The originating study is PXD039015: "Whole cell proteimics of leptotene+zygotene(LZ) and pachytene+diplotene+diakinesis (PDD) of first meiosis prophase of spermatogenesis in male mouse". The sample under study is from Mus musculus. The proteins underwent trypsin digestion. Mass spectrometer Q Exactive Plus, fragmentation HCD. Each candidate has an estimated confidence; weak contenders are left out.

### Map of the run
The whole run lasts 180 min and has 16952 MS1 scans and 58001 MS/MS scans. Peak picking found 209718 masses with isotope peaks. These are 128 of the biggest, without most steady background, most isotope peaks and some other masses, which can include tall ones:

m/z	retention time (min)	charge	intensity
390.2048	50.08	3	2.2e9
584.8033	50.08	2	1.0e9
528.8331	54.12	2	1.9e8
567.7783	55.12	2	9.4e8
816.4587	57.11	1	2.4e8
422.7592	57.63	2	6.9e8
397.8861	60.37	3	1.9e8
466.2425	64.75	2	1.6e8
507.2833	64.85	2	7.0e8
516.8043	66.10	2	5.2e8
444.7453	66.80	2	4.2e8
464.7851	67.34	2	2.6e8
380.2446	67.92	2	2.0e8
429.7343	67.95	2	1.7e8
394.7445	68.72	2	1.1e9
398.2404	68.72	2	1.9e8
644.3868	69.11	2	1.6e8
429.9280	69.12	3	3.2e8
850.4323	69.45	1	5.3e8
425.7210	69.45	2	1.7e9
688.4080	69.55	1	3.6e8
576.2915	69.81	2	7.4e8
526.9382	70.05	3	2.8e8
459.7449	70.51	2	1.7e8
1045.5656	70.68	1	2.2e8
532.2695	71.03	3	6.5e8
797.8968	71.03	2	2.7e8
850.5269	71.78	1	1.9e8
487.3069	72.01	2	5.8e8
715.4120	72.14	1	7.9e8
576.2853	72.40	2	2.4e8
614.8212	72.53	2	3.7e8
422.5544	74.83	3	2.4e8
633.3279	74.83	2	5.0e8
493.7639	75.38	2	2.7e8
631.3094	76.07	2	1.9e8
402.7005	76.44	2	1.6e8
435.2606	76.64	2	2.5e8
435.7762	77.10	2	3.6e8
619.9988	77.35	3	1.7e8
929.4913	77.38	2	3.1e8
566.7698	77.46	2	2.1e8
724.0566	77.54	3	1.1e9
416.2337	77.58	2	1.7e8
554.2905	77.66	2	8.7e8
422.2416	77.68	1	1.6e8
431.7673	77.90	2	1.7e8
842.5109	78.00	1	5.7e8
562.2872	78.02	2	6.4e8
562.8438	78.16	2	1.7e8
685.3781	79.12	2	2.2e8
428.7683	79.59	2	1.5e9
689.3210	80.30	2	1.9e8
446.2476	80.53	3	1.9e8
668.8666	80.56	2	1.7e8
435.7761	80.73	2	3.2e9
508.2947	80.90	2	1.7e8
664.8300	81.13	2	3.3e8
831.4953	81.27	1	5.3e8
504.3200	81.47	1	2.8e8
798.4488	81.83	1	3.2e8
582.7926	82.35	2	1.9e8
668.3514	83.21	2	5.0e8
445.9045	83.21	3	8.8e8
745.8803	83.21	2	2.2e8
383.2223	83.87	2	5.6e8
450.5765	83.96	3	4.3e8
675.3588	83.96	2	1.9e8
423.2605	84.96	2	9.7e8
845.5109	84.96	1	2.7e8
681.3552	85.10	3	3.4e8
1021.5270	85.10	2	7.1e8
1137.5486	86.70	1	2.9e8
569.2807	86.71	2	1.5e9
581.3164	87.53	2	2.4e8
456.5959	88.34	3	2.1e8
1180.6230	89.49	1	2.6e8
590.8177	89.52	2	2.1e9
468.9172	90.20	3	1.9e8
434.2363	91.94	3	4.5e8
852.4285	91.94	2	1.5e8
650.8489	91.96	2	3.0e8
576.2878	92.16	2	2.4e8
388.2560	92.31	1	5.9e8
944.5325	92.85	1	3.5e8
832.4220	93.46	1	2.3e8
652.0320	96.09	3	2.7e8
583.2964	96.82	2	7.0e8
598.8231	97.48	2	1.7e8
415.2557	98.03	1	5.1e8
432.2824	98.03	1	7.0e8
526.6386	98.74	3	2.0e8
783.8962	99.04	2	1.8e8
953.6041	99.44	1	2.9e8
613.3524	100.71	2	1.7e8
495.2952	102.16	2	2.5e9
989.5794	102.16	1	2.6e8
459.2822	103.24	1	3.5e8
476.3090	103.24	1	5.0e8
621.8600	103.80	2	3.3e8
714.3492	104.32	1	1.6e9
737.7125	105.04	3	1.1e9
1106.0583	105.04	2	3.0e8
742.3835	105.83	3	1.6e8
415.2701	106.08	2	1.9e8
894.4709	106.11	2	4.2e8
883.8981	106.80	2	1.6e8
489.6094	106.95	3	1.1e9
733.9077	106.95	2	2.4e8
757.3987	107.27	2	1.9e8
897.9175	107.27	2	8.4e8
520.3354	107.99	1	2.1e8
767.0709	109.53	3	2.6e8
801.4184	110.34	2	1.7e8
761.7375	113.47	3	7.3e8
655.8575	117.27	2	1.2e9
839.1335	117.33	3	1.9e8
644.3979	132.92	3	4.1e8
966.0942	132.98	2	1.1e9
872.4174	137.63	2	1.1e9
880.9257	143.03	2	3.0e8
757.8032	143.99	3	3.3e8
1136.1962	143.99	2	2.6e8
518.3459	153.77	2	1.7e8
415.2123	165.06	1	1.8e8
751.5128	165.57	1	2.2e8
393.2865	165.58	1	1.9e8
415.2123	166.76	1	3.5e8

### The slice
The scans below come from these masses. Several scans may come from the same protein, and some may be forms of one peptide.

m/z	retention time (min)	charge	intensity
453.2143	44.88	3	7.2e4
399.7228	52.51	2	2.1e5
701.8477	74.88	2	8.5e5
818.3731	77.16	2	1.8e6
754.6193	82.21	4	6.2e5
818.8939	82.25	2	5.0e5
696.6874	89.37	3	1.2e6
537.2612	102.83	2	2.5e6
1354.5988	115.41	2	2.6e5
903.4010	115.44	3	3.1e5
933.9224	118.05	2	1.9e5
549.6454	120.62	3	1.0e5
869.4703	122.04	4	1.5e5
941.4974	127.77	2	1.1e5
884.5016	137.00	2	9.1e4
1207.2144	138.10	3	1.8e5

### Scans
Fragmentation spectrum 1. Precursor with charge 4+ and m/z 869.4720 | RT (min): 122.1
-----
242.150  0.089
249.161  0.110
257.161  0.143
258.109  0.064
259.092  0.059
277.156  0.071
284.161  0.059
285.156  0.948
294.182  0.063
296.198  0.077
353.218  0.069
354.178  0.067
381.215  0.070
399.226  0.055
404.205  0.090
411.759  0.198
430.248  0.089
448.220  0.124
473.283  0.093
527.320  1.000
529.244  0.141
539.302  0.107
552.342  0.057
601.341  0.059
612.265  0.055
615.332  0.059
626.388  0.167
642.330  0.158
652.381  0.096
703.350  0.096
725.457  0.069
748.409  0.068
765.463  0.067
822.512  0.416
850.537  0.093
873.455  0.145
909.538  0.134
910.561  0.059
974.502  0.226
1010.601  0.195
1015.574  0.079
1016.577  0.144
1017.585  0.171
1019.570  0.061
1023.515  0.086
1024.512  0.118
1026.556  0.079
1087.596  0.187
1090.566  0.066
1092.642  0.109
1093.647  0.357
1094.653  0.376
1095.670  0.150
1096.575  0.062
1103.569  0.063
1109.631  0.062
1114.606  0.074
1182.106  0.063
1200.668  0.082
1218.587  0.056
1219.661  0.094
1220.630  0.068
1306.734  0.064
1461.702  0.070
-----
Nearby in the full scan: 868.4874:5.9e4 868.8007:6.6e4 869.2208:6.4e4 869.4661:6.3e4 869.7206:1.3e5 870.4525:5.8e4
Annotation: 249.161 int(IY-CO); 257.161 a3; 258.109 int(QE); 259.092 int(EE); 277.156 int(IY); 284.161 int(SPV); 285.156 b3; 294.182 int(VPP); 296.198 int(PVV); 354.178 int(PQQ); 381.215 int(VPPS); 411.759 y8 2+; 448.220 b4; 527.320 y5; 612.265 int(PQQEE); 626.388 y6; 725.457 y7; 748.409 y14 2+; 822.512 y8; 909.538 y9; 1092.642 y11-NH3; 1093.647 y11-NH3 isotope; 1094.653 y11-NH3 2nd isotope
Best hit: NGIYPLTAFGLPRPQQPQQEEVTSPVVPPSVK via the M+1 peak
Match probability: 0.85
Next best: none close
From: Nuclear receptor-binding protein (Nrbp1, Q99J45)

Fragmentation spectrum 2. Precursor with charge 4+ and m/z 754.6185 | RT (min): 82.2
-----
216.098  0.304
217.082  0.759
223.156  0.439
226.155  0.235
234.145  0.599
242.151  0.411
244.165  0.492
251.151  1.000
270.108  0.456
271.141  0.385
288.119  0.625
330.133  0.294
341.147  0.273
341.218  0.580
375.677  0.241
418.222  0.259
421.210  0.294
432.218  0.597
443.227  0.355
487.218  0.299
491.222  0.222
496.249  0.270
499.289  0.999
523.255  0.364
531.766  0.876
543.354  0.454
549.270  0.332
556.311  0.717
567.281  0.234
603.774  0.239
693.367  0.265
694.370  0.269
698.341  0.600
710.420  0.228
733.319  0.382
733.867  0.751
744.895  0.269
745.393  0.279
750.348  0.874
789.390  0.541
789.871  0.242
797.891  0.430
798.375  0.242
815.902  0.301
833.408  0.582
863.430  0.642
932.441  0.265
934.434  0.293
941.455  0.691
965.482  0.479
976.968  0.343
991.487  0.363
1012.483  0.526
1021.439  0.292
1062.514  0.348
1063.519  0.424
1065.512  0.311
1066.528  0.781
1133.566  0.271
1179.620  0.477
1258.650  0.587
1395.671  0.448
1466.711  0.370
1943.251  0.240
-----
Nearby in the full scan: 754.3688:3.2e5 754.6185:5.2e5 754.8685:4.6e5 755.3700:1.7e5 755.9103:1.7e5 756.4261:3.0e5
Annotation: 216.098 int(QS); 217.082 int(SE); 234.145 y2; 242.151 int(LQ); 270.108 int(ASE-H2O); 271.141 int(QAA); 288.119 int(ASE); 375.677 b6 2+; 421.210 b3; 432.218 b7 2+; 443.227 int(QSNL); 496.249 b8 2+; 499.289 y5; 523.255 b9-NH3 2+; 531.766 b9 2+; 549.270 b4; 556.311 y6; 567.281 b10 2+; 693.367 y7; 694.370 y7 isotope; 698.341 y14 2+; 733.319 b6-NH3; 733.867 y15 2+; 750.348 b6; 789.390 y16-NH3 2+; 797.891 y16 2+; 833.408 y17 2+; 863.430 b7; 932.441 y19-H2O 2+; 941.455 y19 2+; 965.482 y10; 976.968 y20 2+; 991.487 b8; 1012.483 y21 2+; 1062.514 b9; 1063.519 b9 isotope; 1066.528 y11; 1133.566 b10; 1179.620 y12; 1395.671 y14; 1466.711 y15
Best hit: KYEQSNLQAASEAQASELTTNGHGPPASK via the M+1 peak
Match probability: 0.99
Next best: none close
From: DNA polymerase delta subunit 3 (Pold3, Q9EQ28)

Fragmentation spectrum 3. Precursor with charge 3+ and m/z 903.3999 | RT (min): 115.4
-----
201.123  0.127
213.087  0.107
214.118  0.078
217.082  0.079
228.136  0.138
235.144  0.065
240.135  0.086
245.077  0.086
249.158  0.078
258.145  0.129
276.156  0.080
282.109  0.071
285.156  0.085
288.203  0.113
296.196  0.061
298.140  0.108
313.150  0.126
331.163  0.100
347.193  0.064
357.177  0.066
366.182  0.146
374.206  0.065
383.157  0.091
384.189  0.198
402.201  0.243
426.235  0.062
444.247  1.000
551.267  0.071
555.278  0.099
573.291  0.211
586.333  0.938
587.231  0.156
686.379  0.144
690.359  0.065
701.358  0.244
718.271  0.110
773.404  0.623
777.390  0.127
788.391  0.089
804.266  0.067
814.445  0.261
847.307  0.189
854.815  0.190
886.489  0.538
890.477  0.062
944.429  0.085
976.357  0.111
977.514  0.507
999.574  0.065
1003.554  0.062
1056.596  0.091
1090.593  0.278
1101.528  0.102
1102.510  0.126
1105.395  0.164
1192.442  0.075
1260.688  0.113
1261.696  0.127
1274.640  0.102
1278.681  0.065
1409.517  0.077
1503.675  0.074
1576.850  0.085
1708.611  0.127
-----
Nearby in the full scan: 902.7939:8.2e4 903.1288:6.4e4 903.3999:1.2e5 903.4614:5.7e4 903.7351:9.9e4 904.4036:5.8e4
Annotation: 201.123 int(LS); 213.087 b2; 217.082 int(ES); 245.077 int(DE); 258.145 y2-H2O; 276.156 y2; 282.109 b3-H2O; 285.156 int(NGL); 298.140 int(EPA); 347.193 y3; 383.157 b4-H2O; 426.235 y4-H2O; 444.247 y4; 555.278 y5-H2O; 573.291 y5; 587.231 b6; 686.379 y6; 718.271 b7; 773.404 y7; 847.307 b8; 886.489 y8; 976.357 b9; 999.574 y9; 1056.596 y10; 1105.395 b10; 1192.442 b11; 1708.611 b16
Best hit: DPSTGEMEEESTDENGLLSLEPAEK via the M+1 peak
Match probability: 0.95
Next best: DPSTGEMEEESTDEN[Deamidated]GLLSLEPAEK (confidence 0.05)
Deamidation and a 13C precursor both add about 1 Da.
From: Cell surface glycoprotein MUC18 (Mcam, Q8R2Y2)

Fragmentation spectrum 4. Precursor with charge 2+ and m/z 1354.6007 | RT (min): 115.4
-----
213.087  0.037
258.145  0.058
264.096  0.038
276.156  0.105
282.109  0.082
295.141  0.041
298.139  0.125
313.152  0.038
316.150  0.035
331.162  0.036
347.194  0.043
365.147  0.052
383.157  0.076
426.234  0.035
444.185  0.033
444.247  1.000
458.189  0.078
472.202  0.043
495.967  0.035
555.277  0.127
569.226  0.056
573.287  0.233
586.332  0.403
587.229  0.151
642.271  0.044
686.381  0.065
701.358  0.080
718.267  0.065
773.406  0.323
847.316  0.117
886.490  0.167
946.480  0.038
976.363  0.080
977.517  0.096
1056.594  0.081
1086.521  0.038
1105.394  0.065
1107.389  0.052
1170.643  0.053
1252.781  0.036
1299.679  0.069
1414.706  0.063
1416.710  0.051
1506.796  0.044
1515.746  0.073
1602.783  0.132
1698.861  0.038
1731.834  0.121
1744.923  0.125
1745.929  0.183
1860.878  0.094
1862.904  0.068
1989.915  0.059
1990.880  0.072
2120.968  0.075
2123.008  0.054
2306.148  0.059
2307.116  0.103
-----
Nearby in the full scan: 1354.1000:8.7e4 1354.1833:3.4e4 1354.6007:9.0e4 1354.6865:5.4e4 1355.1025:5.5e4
Annotation: 213.087 b2; 258.145 y2-H2O; 276.156 y2; 282.109 b3-H2O; 298.139 int(EPA); 347.194 y3; 383.157 b4-H2O; 426.234 y4-H2O; 444.247 y4; 458.189 b5; 472.202 int(PSTGE); 555.277 y5-H2O; 569.226 b6-H2O; 573.287 y5; 587.229 b6; 686.381 y6; 718.267 b7; 773.406 y7; 847.316 b8; 886.490 y8; 976.363 b9; 1056.594 y10; 1105.394 b10; 1170.643 y11; 1299.679 y12; 1414.706 y13; 1515.746 y14; 1602.783 y15; 1731.834 y16; 1860.878 y17; 1989.915 y18; 2120.968 y19
Best hit: DPSTGEMEEESTDENGLLSLEPAEK via the M+1 peak
Match probability: 0.99
Next best: none close
From: Cell surface glycoprotein MUC18 (Mcam, Q8R2Y2)

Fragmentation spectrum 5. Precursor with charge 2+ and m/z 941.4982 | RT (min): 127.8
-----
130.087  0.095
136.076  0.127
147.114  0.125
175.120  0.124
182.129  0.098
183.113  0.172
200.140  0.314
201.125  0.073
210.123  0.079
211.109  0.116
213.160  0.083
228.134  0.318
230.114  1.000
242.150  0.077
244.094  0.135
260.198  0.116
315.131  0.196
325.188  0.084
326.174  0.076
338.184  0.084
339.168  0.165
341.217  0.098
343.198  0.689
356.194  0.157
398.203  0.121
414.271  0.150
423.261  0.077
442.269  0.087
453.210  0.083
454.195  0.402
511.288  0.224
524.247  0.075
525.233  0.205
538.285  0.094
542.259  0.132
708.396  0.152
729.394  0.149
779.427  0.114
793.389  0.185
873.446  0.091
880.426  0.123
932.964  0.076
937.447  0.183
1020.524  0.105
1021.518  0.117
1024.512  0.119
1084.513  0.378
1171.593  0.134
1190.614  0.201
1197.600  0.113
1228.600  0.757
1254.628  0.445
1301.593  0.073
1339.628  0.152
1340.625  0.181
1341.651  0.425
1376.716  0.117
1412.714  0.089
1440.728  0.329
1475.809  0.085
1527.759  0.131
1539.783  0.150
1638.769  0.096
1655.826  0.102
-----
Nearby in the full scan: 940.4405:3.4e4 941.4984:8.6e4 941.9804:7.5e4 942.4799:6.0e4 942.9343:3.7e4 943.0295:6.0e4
Annotation: 130.087 y1-NH3; 147.114 y1; 230.114 b2; 260.198 y2; 325.188 b3-H2O; 326.174 b3-NH3; 341.217 int(QLV); 343.198 b3; 414.271 a4; 442.269 b4; 511.288 b5-H2O; 729.394 y6-CH4SO; 793.389 y6; 873.446 y8-CH4SO; 880.426 y7; 937.447 y8; 1020.524 y9-CH4SO; 1021.518 y9-CH4SO isotope; 1084.513 y9; 1197.600 y10; 1254.628 y11; 1376.716 y13-CH4SO; 1440.728 y13; 1539.783 y14
Best hit: TQLVSVGIFGSPW[Dioxidation]M[Oxidation]ALK
Match probability: 0.85
Next best: none close
From: Cell surface glycoprotein MUC18 (Mcam, Q8R2Y2)

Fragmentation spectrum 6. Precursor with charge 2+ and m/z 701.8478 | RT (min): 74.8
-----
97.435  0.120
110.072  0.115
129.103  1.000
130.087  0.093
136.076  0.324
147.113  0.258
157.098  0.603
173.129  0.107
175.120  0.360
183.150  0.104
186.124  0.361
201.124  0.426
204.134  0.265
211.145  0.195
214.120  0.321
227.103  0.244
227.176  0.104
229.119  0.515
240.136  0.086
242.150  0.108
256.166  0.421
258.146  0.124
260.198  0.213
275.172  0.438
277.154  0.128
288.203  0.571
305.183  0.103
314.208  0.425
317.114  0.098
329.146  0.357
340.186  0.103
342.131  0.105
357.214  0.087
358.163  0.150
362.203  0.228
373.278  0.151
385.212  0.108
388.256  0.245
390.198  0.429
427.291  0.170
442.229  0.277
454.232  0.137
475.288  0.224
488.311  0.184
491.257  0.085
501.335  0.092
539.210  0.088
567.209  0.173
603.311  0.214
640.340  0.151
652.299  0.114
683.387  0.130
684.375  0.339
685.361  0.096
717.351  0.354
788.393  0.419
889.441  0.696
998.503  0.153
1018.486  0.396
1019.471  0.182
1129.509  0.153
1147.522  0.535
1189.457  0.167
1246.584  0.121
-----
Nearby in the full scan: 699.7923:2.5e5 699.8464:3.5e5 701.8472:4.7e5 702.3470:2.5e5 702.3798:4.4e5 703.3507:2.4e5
Annotation: 129.103 a2; 130.087 y1-NH3; 147.113 y1; 157.098 b2; 186.124 y2-H2O; 201.124 int(VE-CO); 204.134 y2; 214.120 int(NV); 229.119 int(VE); 256.166 b3; 258.146 y3-NH3; 275.172 y3; 329.146 int(NVD); 357.214 a4; 358.163 int(VEE); 385.212 b4; 390.198 y4; 603.311 y6; 717.351 y7; 788.393 y8; 889.441 y9; 1018.486 y10; 1129.509 y11-H2O; 1147.522 y11; 1246.584 y12
Best hit: GVVEETANNVDAGK
Match probability: 0.99
Next best: none close
From: Bridge-like lipid transfer protein family member 1 (Bltp1, A2AAE1)

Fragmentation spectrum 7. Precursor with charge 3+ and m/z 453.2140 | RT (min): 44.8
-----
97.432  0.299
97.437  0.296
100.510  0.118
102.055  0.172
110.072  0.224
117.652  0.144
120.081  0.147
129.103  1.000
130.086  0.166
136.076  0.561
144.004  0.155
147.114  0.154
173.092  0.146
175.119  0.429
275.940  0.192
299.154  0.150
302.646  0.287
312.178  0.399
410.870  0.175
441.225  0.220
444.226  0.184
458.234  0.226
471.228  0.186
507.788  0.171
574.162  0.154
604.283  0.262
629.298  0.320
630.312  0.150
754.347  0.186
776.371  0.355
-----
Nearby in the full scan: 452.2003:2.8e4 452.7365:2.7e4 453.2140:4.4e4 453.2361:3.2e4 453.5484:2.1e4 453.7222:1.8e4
Annotation: 102.055 E immonium; 110.072 H immonium; 136.076 Y immonium; 175.119 y1; 302.646 y4 2+; 312.178 y2; 441.225 y3; 471.228 b4; 604.283 y4; 754.347 b7
Best hit: GQREPGEYEHR
Match probability: 0.99
Next best: none close
From: Cell surface glycoprotein MUC18 (Mcam, Q8R2Y2)

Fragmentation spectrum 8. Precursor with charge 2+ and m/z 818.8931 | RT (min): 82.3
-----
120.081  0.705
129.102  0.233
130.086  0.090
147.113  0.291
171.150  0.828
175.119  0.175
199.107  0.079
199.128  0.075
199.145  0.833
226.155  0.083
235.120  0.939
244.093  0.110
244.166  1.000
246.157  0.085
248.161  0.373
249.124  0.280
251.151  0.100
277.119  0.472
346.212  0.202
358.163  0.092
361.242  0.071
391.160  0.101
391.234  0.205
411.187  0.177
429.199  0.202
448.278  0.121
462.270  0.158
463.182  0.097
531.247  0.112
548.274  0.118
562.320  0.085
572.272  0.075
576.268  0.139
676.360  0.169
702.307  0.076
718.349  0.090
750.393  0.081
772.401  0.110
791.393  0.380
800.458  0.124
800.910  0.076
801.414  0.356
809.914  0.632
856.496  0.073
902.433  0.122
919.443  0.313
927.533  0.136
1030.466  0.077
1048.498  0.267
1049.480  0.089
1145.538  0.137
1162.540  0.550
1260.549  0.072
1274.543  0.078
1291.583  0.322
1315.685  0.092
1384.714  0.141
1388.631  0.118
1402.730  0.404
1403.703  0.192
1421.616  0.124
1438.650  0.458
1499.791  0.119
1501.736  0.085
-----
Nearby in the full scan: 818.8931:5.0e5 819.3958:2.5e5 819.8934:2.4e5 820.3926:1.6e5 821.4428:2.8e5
Annotation: 120.081 F immonium; 129.102 y1-H2O; 130.086 y1-NH3; 147.113 y1; 171.150 a2; 199.145 b2; 244.093 int(EN); 248.161 y2; 249.124 int(FE-CO); 277.119 int(FE); 346.212 b3; 361.242 y3; 391.160 int(FEN); 448.278 y4; 562.320 y5; 572.272 b5-NH3; 676.360 y6; 718.349 b6; 791.393 y7; 902.433 y8-NH3; 919.443 y8; 1030.466 y9-H2O; 1048.498 y9; 1162.540 y10; 1274.543 y11-NH3; 1291.583 y11; 1421.616 y12-NH3; 1438.650 y12
Best hit: VVFENEQDNNSLTK
Match probability: 0.90
Next best: none close
From: Bridge-like lipid transfer protein family member 1 (Bltp1, A2AAE1)

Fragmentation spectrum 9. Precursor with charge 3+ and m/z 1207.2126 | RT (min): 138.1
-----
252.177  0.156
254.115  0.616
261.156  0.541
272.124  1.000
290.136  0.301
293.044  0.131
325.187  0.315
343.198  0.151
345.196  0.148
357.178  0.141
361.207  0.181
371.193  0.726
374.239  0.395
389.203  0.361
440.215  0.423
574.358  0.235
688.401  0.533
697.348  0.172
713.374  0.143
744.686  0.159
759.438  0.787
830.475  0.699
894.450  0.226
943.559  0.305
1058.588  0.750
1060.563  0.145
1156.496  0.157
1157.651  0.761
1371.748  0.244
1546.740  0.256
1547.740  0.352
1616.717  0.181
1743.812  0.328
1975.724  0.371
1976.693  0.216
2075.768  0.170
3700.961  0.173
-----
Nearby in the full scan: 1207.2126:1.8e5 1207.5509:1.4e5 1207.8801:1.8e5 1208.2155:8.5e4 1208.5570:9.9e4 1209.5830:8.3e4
Annotation: 261.156 y2; 272.124 b3-H2O; 290.136 b3; 325.187 int(PNI); 361.207 a4; 371.193 b4-H2O; 374.239 y3; 389.203 b4; 440.215 int(PNID); 574.358 y5; 688.401 y6; 759.438 y7; 830.475 y8; 943.559 y9; 1058.588 y10; 1157.651 y11; 1371.748 y13
Best hit: STTVPNIDGSLNTEDDDDDEDDVVDLAANSLLNK
Match probability: 0.90
Next best: none close
From: ATP-dependent RNA helicase DDX25 (Ddx25, Q9QY15)

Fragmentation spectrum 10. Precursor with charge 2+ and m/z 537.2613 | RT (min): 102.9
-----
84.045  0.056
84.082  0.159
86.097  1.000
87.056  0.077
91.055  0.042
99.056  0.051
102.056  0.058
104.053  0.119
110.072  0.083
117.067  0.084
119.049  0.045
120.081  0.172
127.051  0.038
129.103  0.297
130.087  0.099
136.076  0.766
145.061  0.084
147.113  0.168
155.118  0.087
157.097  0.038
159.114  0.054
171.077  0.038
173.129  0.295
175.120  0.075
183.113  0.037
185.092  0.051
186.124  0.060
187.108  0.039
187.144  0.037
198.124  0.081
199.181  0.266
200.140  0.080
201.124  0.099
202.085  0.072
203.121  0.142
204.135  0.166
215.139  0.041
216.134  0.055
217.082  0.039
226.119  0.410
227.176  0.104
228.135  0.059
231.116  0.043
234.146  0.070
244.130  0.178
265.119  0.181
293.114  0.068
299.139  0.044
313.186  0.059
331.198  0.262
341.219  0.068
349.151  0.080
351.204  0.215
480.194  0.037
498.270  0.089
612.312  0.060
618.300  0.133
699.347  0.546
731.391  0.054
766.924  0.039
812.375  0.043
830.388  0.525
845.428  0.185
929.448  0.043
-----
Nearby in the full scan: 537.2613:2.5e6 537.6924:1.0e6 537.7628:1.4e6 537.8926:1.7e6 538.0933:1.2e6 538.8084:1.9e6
Annotation: 84.082 K-NH3 immonium; 87.056 N immonium; 104.053 M immonium; 117.067 a2; 120.081 F immonium; 127.051 b2-H2O; 129.103 y1-H2O; 130.087 y1-NH3; 145.061 b2; 147.113 y1; 186.124 y2-H2O; 187.108 y2-NH3; 204.135 y2; 216.134 a3; 226.119 b3-H2O; 244.130 b3; 349.151 int(SNF); 351.204 y3; 480.194 int(MSNF); 498.270 y4; 612.312 y5; 699.347 y6; 812.375 y7-H2O; 830.388 y7
Best hit: GSVMSNFFGK
Match probability: 0.99
Next best: none close
From: DNA polymerase delta subunit 3 (Pold3, Q9EQ28)

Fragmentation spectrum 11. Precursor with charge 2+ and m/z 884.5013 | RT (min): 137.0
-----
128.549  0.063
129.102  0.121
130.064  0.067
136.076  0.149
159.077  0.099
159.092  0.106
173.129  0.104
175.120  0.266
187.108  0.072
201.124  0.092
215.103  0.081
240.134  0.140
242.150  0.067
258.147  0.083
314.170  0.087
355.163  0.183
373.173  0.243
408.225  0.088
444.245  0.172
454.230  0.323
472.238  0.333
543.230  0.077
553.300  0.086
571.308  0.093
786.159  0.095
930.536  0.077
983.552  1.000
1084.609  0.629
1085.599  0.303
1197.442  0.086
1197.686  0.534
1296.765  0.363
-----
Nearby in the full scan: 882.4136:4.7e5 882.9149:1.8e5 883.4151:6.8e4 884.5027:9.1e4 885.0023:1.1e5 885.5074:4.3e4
Annotation: 159.077 b2; 173.129 int(TV-CO); 175.120 y1; 187.108 int(VD-CO); 201.124 int(TV); 215.103 int(VD); 240.134 b3-H2O; 258.147 b3; 314.170 int(VDV); 355.163 b4-H2O; 373.173 b4; 444.245 a5; 454.230 b5-H2O; 472.238 b5; 553.300 b6-H2O; 571.308 b6; 983.552 y9; 1084.609 y10; 1197.686 y11; 1296.765 y12
Best hit: GTVDVVLTPLVAEALDR
Match probability: 0.99
Next best: none close
From: Bridge-like lipid transfer protein family member 1 (Bltp1, A2AAE1)

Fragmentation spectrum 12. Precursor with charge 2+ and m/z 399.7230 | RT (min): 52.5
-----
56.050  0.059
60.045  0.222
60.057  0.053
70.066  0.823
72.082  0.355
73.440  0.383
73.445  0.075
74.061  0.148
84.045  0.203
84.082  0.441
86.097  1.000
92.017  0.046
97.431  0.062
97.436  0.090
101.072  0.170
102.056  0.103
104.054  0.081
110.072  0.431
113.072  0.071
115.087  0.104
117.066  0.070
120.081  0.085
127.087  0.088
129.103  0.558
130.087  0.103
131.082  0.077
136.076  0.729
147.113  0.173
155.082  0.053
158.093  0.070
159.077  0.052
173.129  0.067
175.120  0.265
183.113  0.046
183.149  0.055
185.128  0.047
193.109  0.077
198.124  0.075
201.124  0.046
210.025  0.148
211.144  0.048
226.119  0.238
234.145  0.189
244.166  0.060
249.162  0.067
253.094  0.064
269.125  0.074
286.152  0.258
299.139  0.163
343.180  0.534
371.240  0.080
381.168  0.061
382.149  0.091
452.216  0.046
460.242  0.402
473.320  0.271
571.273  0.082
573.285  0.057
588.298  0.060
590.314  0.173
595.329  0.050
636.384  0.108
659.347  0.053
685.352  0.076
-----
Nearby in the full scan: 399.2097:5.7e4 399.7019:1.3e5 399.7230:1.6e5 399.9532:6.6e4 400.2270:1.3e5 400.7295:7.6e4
Annotation: 60.045 S immonium; 70.066 P immonium; 84.045 E-H2O immonium; 84.082 K-NH3 immonium; 86.097 L/I immonium; 101.072 Q immonium; 102.056 E immonium; 129.103 y1-H2O; 130.087 y1-NH3; 147.113 y1; 183.149 a2; 211.144 b2; 234.145 y2; 343.180 y6 2+; 452.216 int(PQPE); 460.242 y4; 571.273 y5-NH3; 588.298 y5; 685.352 y6
Best hit: LPQPESK
Match probability: 0.98
Next best: none close
From: Cell surface glycoprotein MUC18 (Mcam, Q8R2Y2)

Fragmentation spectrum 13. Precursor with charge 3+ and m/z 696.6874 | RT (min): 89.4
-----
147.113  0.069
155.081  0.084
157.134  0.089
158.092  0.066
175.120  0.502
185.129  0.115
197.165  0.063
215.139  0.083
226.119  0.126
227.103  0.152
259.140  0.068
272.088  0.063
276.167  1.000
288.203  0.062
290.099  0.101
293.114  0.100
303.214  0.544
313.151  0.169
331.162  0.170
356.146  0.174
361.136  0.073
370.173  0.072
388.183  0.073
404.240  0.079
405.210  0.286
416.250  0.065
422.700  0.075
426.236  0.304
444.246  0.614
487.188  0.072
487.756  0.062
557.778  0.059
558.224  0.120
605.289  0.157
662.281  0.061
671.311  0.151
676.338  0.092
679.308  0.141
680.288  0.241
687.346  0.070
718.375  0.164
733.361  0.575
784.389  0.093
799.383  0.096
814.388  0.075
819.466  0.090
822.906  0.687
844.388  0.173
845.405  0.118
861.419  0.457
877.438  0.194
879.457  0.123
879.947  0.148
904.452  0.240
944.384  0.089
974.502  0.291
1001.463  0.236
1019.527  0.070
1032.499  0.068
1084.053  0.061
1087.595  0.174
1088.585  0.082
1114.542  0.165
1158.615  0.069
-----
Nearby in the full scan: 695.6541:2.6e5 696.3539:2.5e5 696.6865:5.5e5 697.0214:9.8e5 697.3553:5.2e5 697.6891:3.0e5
Annotation: 157.134 int(AL-CO); 158.092 y1-NH3; 175.120 y1; 185.129 int(AL); 227.103 int(PE); 303.214 y2; 313.151 b3-H2O; 331.162 b3; 356.146 int(PEE); 416.250 a4; 422.700 y8-NH3 2+; 426.236 b4-H2O; 444.246 b4; 487.188 int(PEEM); 487.756 y9 2+; 557.778 b10 2+; 558.224 int(PEEMA); 671.311 int(PEEMAL); 676.338 y6; 733.361 y7; 799.383 b7; 814.388 y15-NH3 2+; 822.906 y15 2+; 844.388 y8-NH3; 861.419 y8; 974.502 y9; 1001.463 b9; 1087.595 y10; 1114.542 b10; 1158.615 y11
Best hit: SDKLPEEMALLQGSNGDKR
Match probability: 0.99
Next best: none close
From: Cell surface glycoprotein MUC18 (Mcam, Q8R2Y2)

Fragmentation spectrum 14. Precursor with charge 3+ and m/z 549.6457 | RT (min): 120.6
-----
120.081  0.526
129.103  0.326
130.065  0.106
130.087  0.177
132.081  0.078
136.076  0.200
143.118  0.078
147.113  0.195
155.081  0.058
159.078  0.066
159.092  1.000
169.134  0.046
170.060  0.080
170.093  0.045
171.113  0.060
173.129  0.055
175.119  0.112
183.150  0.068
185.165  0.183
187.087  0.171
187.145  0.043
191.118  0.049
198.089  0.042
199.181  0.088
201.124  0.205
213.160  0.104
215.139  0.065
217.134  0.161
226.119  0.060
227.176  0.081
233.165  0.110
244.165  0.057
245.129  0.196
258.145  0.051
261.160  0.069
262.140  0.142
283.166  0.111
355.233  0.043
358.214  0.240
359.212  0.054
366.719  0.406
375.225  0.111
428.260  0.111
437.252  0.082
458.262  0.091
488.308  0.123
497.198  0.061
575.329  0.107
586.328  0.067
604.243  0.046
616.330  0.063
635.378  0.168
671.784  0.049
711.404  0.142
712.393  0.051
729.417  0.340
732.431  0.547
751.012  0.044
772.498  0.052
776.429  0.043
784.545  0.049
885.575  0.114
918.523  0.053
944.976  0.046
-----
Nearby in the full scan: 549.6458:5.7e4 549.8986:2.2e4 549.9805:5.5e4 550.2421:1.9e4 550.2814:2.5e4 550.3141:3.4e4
Annotation: 120.081 F immonium; 129.103 y1-H2O; 130.087 y1-NH3; 143.118 int(GI-CO); 147.113 y1; 159.078 b2; 159.092 W immonium; 171.113 int(GI); 173.129 int(SL-CO); 199.181 int(LI-CO); 201.124 int(SL); 217.134 int(PF-CO); 227.176 int(LI); 233.165 int(FL-CO); 244.165 a3; 245.129 int(PF); 258.145 int(KE); 261.160 int(FL); 262.140 y2; 358.214 int(PFL); 366.719 y6 2+; 375.225 y3; 458.262 int(IKES); 488.308 y4; 586.328 int(PFLID); 616.330 b6; 635.378 y5; 711.404 b7-H2O; 712.393 b7-NH3; 729.417 b7; 732.431 y6
Best hit: TGIKESLWPFLIDK
Match probability: 0.99
Next best: none close
From: Methionine adenosyltransferase 2 subunit beta (Mat2b, Q99LB6)

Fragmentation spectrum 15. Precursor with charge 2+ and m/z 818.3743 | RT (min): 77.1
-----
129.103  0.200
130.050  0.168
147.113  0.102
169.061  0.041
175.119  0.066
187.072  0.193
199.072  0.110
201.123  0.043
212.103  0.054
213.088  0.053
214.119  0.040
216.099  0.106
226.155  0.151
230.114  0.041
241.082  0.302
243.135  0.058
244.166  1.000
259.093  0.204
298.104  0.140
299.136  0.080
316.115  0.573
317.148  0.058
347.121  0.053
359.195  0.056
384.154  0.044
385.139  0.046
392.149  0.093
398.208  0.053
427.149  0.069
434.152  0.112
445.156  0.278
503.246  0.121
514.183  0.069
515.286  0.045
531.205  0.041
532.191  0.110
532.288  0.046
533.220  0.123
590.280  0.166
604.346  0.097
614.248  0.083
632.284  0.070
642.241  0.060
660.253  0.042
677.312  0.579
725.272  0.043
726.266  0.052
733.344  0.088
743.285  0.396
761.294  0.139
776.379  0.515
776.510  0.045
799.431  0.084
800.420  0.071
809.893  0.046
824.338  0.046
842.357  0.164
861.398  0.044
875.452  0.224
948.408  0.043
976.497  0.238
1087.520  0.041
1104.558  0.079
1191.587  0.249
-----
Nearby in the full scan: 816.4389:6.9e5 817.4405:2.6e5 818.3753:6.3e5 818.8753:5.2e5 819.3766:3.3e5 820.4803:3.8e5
Annotation: 129.103 y1-H2O; 130.050 b1; 147.113 y1; 169.061 int(EG-H2O); 187.072 int(EG); 201.123 int(TV); 212.103 int(QT-H2O); 213.088 int(DP); 216.099 int(SQ); 226.155 y2-H2O; 230.114 int(QT); 241.082 b2-H2O; 244.166 y2; 259.093 b2; 298.104 b3-H2O; 299.136 int(SQT-H2O); 316.115 b3; 317.148 int(SQT); 347.121 int(SGSD); 359.195 y3; 427.149 b4-H2O; 445.156 b4; 503.246 y5; 514.183 b5-H2O; 532.191 b5; 590.280 y6; 642.241 b6-H2O; 660.253 b6; 677.312 y7; 743.285 b7-H2O; 761.294 b7; 776.379 y8; 842.357 b8-H2O; 875.452 y9; 976.497 y10; 1087.520 y11-NH3; 1104.558 y11; 1191.587 y12
Best hit: [Acetyl]-SEGESQTVVSSGSDPK
Match probability: 0.99
Next best: none close
From: Nuclear receptor-binding protein (Nrbp1, Q99J45)

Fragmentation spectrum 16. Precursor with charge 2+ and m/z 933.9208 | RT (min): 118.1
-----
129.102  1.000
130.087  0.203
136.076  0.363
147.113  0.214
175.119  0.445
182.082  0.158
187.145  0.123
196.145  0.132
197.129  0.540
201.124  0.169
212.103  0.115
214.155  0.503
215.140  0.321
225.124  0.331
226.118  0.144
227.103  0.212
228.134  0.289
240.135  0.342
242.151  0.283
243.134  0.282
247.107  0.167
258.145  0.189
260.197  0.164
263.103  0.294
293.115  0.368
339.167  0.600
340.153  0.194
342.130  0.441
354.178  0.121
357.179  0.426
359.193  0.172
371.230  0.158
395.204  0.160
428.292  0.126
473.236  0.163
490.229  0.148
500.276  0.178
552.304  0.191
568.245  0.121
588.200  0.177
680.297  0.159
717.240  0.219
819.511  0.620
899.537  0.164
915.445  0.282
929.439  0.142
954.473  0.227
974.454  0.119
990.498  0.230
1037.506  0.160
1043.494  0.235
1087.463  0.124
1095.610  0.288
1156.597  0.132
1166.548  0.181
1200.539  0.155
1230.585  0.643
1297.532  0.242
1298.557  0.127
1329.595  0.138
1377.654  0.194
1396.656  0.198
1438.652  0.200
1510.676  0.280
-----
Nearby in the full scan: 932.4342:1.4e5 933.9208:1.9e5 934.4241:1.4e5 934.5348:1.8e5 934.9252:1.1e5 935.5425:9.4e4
Annotation: 136.076 Y immonium; 182.082 y1; 214.155 a2; 225.124 b2-NH3; 242.151 b2; 293.115 y2-H2O; 339.167 b3-H2O; 340.153 b3-NH3; 342.130 int(DPE); 357.179 b3; 371.230 int(IEK); 500.276 int(EIEK); 552.304 y4; 588.200 int(PEDMD); 680.297 b6-H2O; 717.240 int(PEDMDE); 1297.532 b11-H2O; 1510.676 y12
Best hit: QLDPEDMDEIEKIEY
Match probability: 0.90
Next best: none close
From: ATP-dependent RNA helicase DDX25 (Ddx25, Q9QY15)

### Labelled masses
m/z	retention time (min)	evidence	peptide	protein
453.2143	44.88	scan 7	GQREPGEYEHR	Mcam
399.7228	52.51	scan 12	LPQPESK	Mcam
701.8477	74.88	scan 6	GVVEETANNVDAGK	Bltp1
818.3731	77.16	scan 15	[Acetyl]-SEGESQTVVSSGSDPK	Nrbp1
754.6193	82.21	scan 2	KYEQSNLQAASEAQASELTTNGHGPPASK via the M+1 peak	Pold3
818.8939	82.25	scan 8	VVFENEQDNNSLTK	Bltp1
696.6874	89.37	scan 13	SDKLPEEMALLQGSNGDKR	Mcam
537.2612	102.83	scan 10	GSVMSNFFGK	Pold3
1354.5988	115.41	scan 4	DPSTGEMEEESTDENGLLSLEPAEK via the M+1 peak	Mcam
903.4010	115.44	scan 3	DPSTGEMEEESTDENGLLSLEPAEK via the M+1 peak	Mcam
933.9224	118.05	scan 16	QLDPEDMDEIEKIEY	Ddx25
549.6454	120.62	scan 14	TGIKESLWPFLIDK	Mat2b
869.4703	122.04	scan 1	NGIYPLTAFGLPRPQQPQQEEVTSPVVPPSVK via the M+1 peak	Nrbp1
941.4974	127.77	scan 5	TQLVSVGIFGSPW[Dioxidation]M[Oxidation]ALK	Mcam
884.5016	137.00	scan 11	GTVDVVLTPLVAEALDR	Bltp1
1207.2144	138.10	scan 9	STTVPNIDGSLNTEDDDDDEDDVVDLAANSLLNK	Ddx25

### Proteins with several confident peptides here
- Scans 1 and 15: 2 peptides of Nuclear receptor-binding protein (Nrbp1, Q99J45). These scans cover residues 2-17 and 399-430 of its 535 residues.
- Scans 2 and 10: 2 peptides of DNA polymerase delta subunit 3 (Pold3, Q9EQ28). These scans cover residues 153-181 and 230-239 of its 462 residues.
- Scans 3, 4, 5, 7, 12 and 13: 5 peptides of Cell surface glycoprotein MUC18 (Mcam, Q8R2Y2). These scans cover residues 83-93, 290-314, 422-438, 554-560 and 616-634 of its 648 residues.
- Scans 6, 8 and 11: 3 peptides of Bridge-like lipid transfer protein family member 1 (Bltp1, A2AAE1). These scans cover residues 1623-1639, 1772-1785 and 2745-2758 of its 5005 residues.
- Scans 9 and 16: 2 peptides of ATP-dependent RNA helicase DDX25 (Ddx25, Q9QY15). These scans cover residues 37-70 and 470-484 of its 484 residues.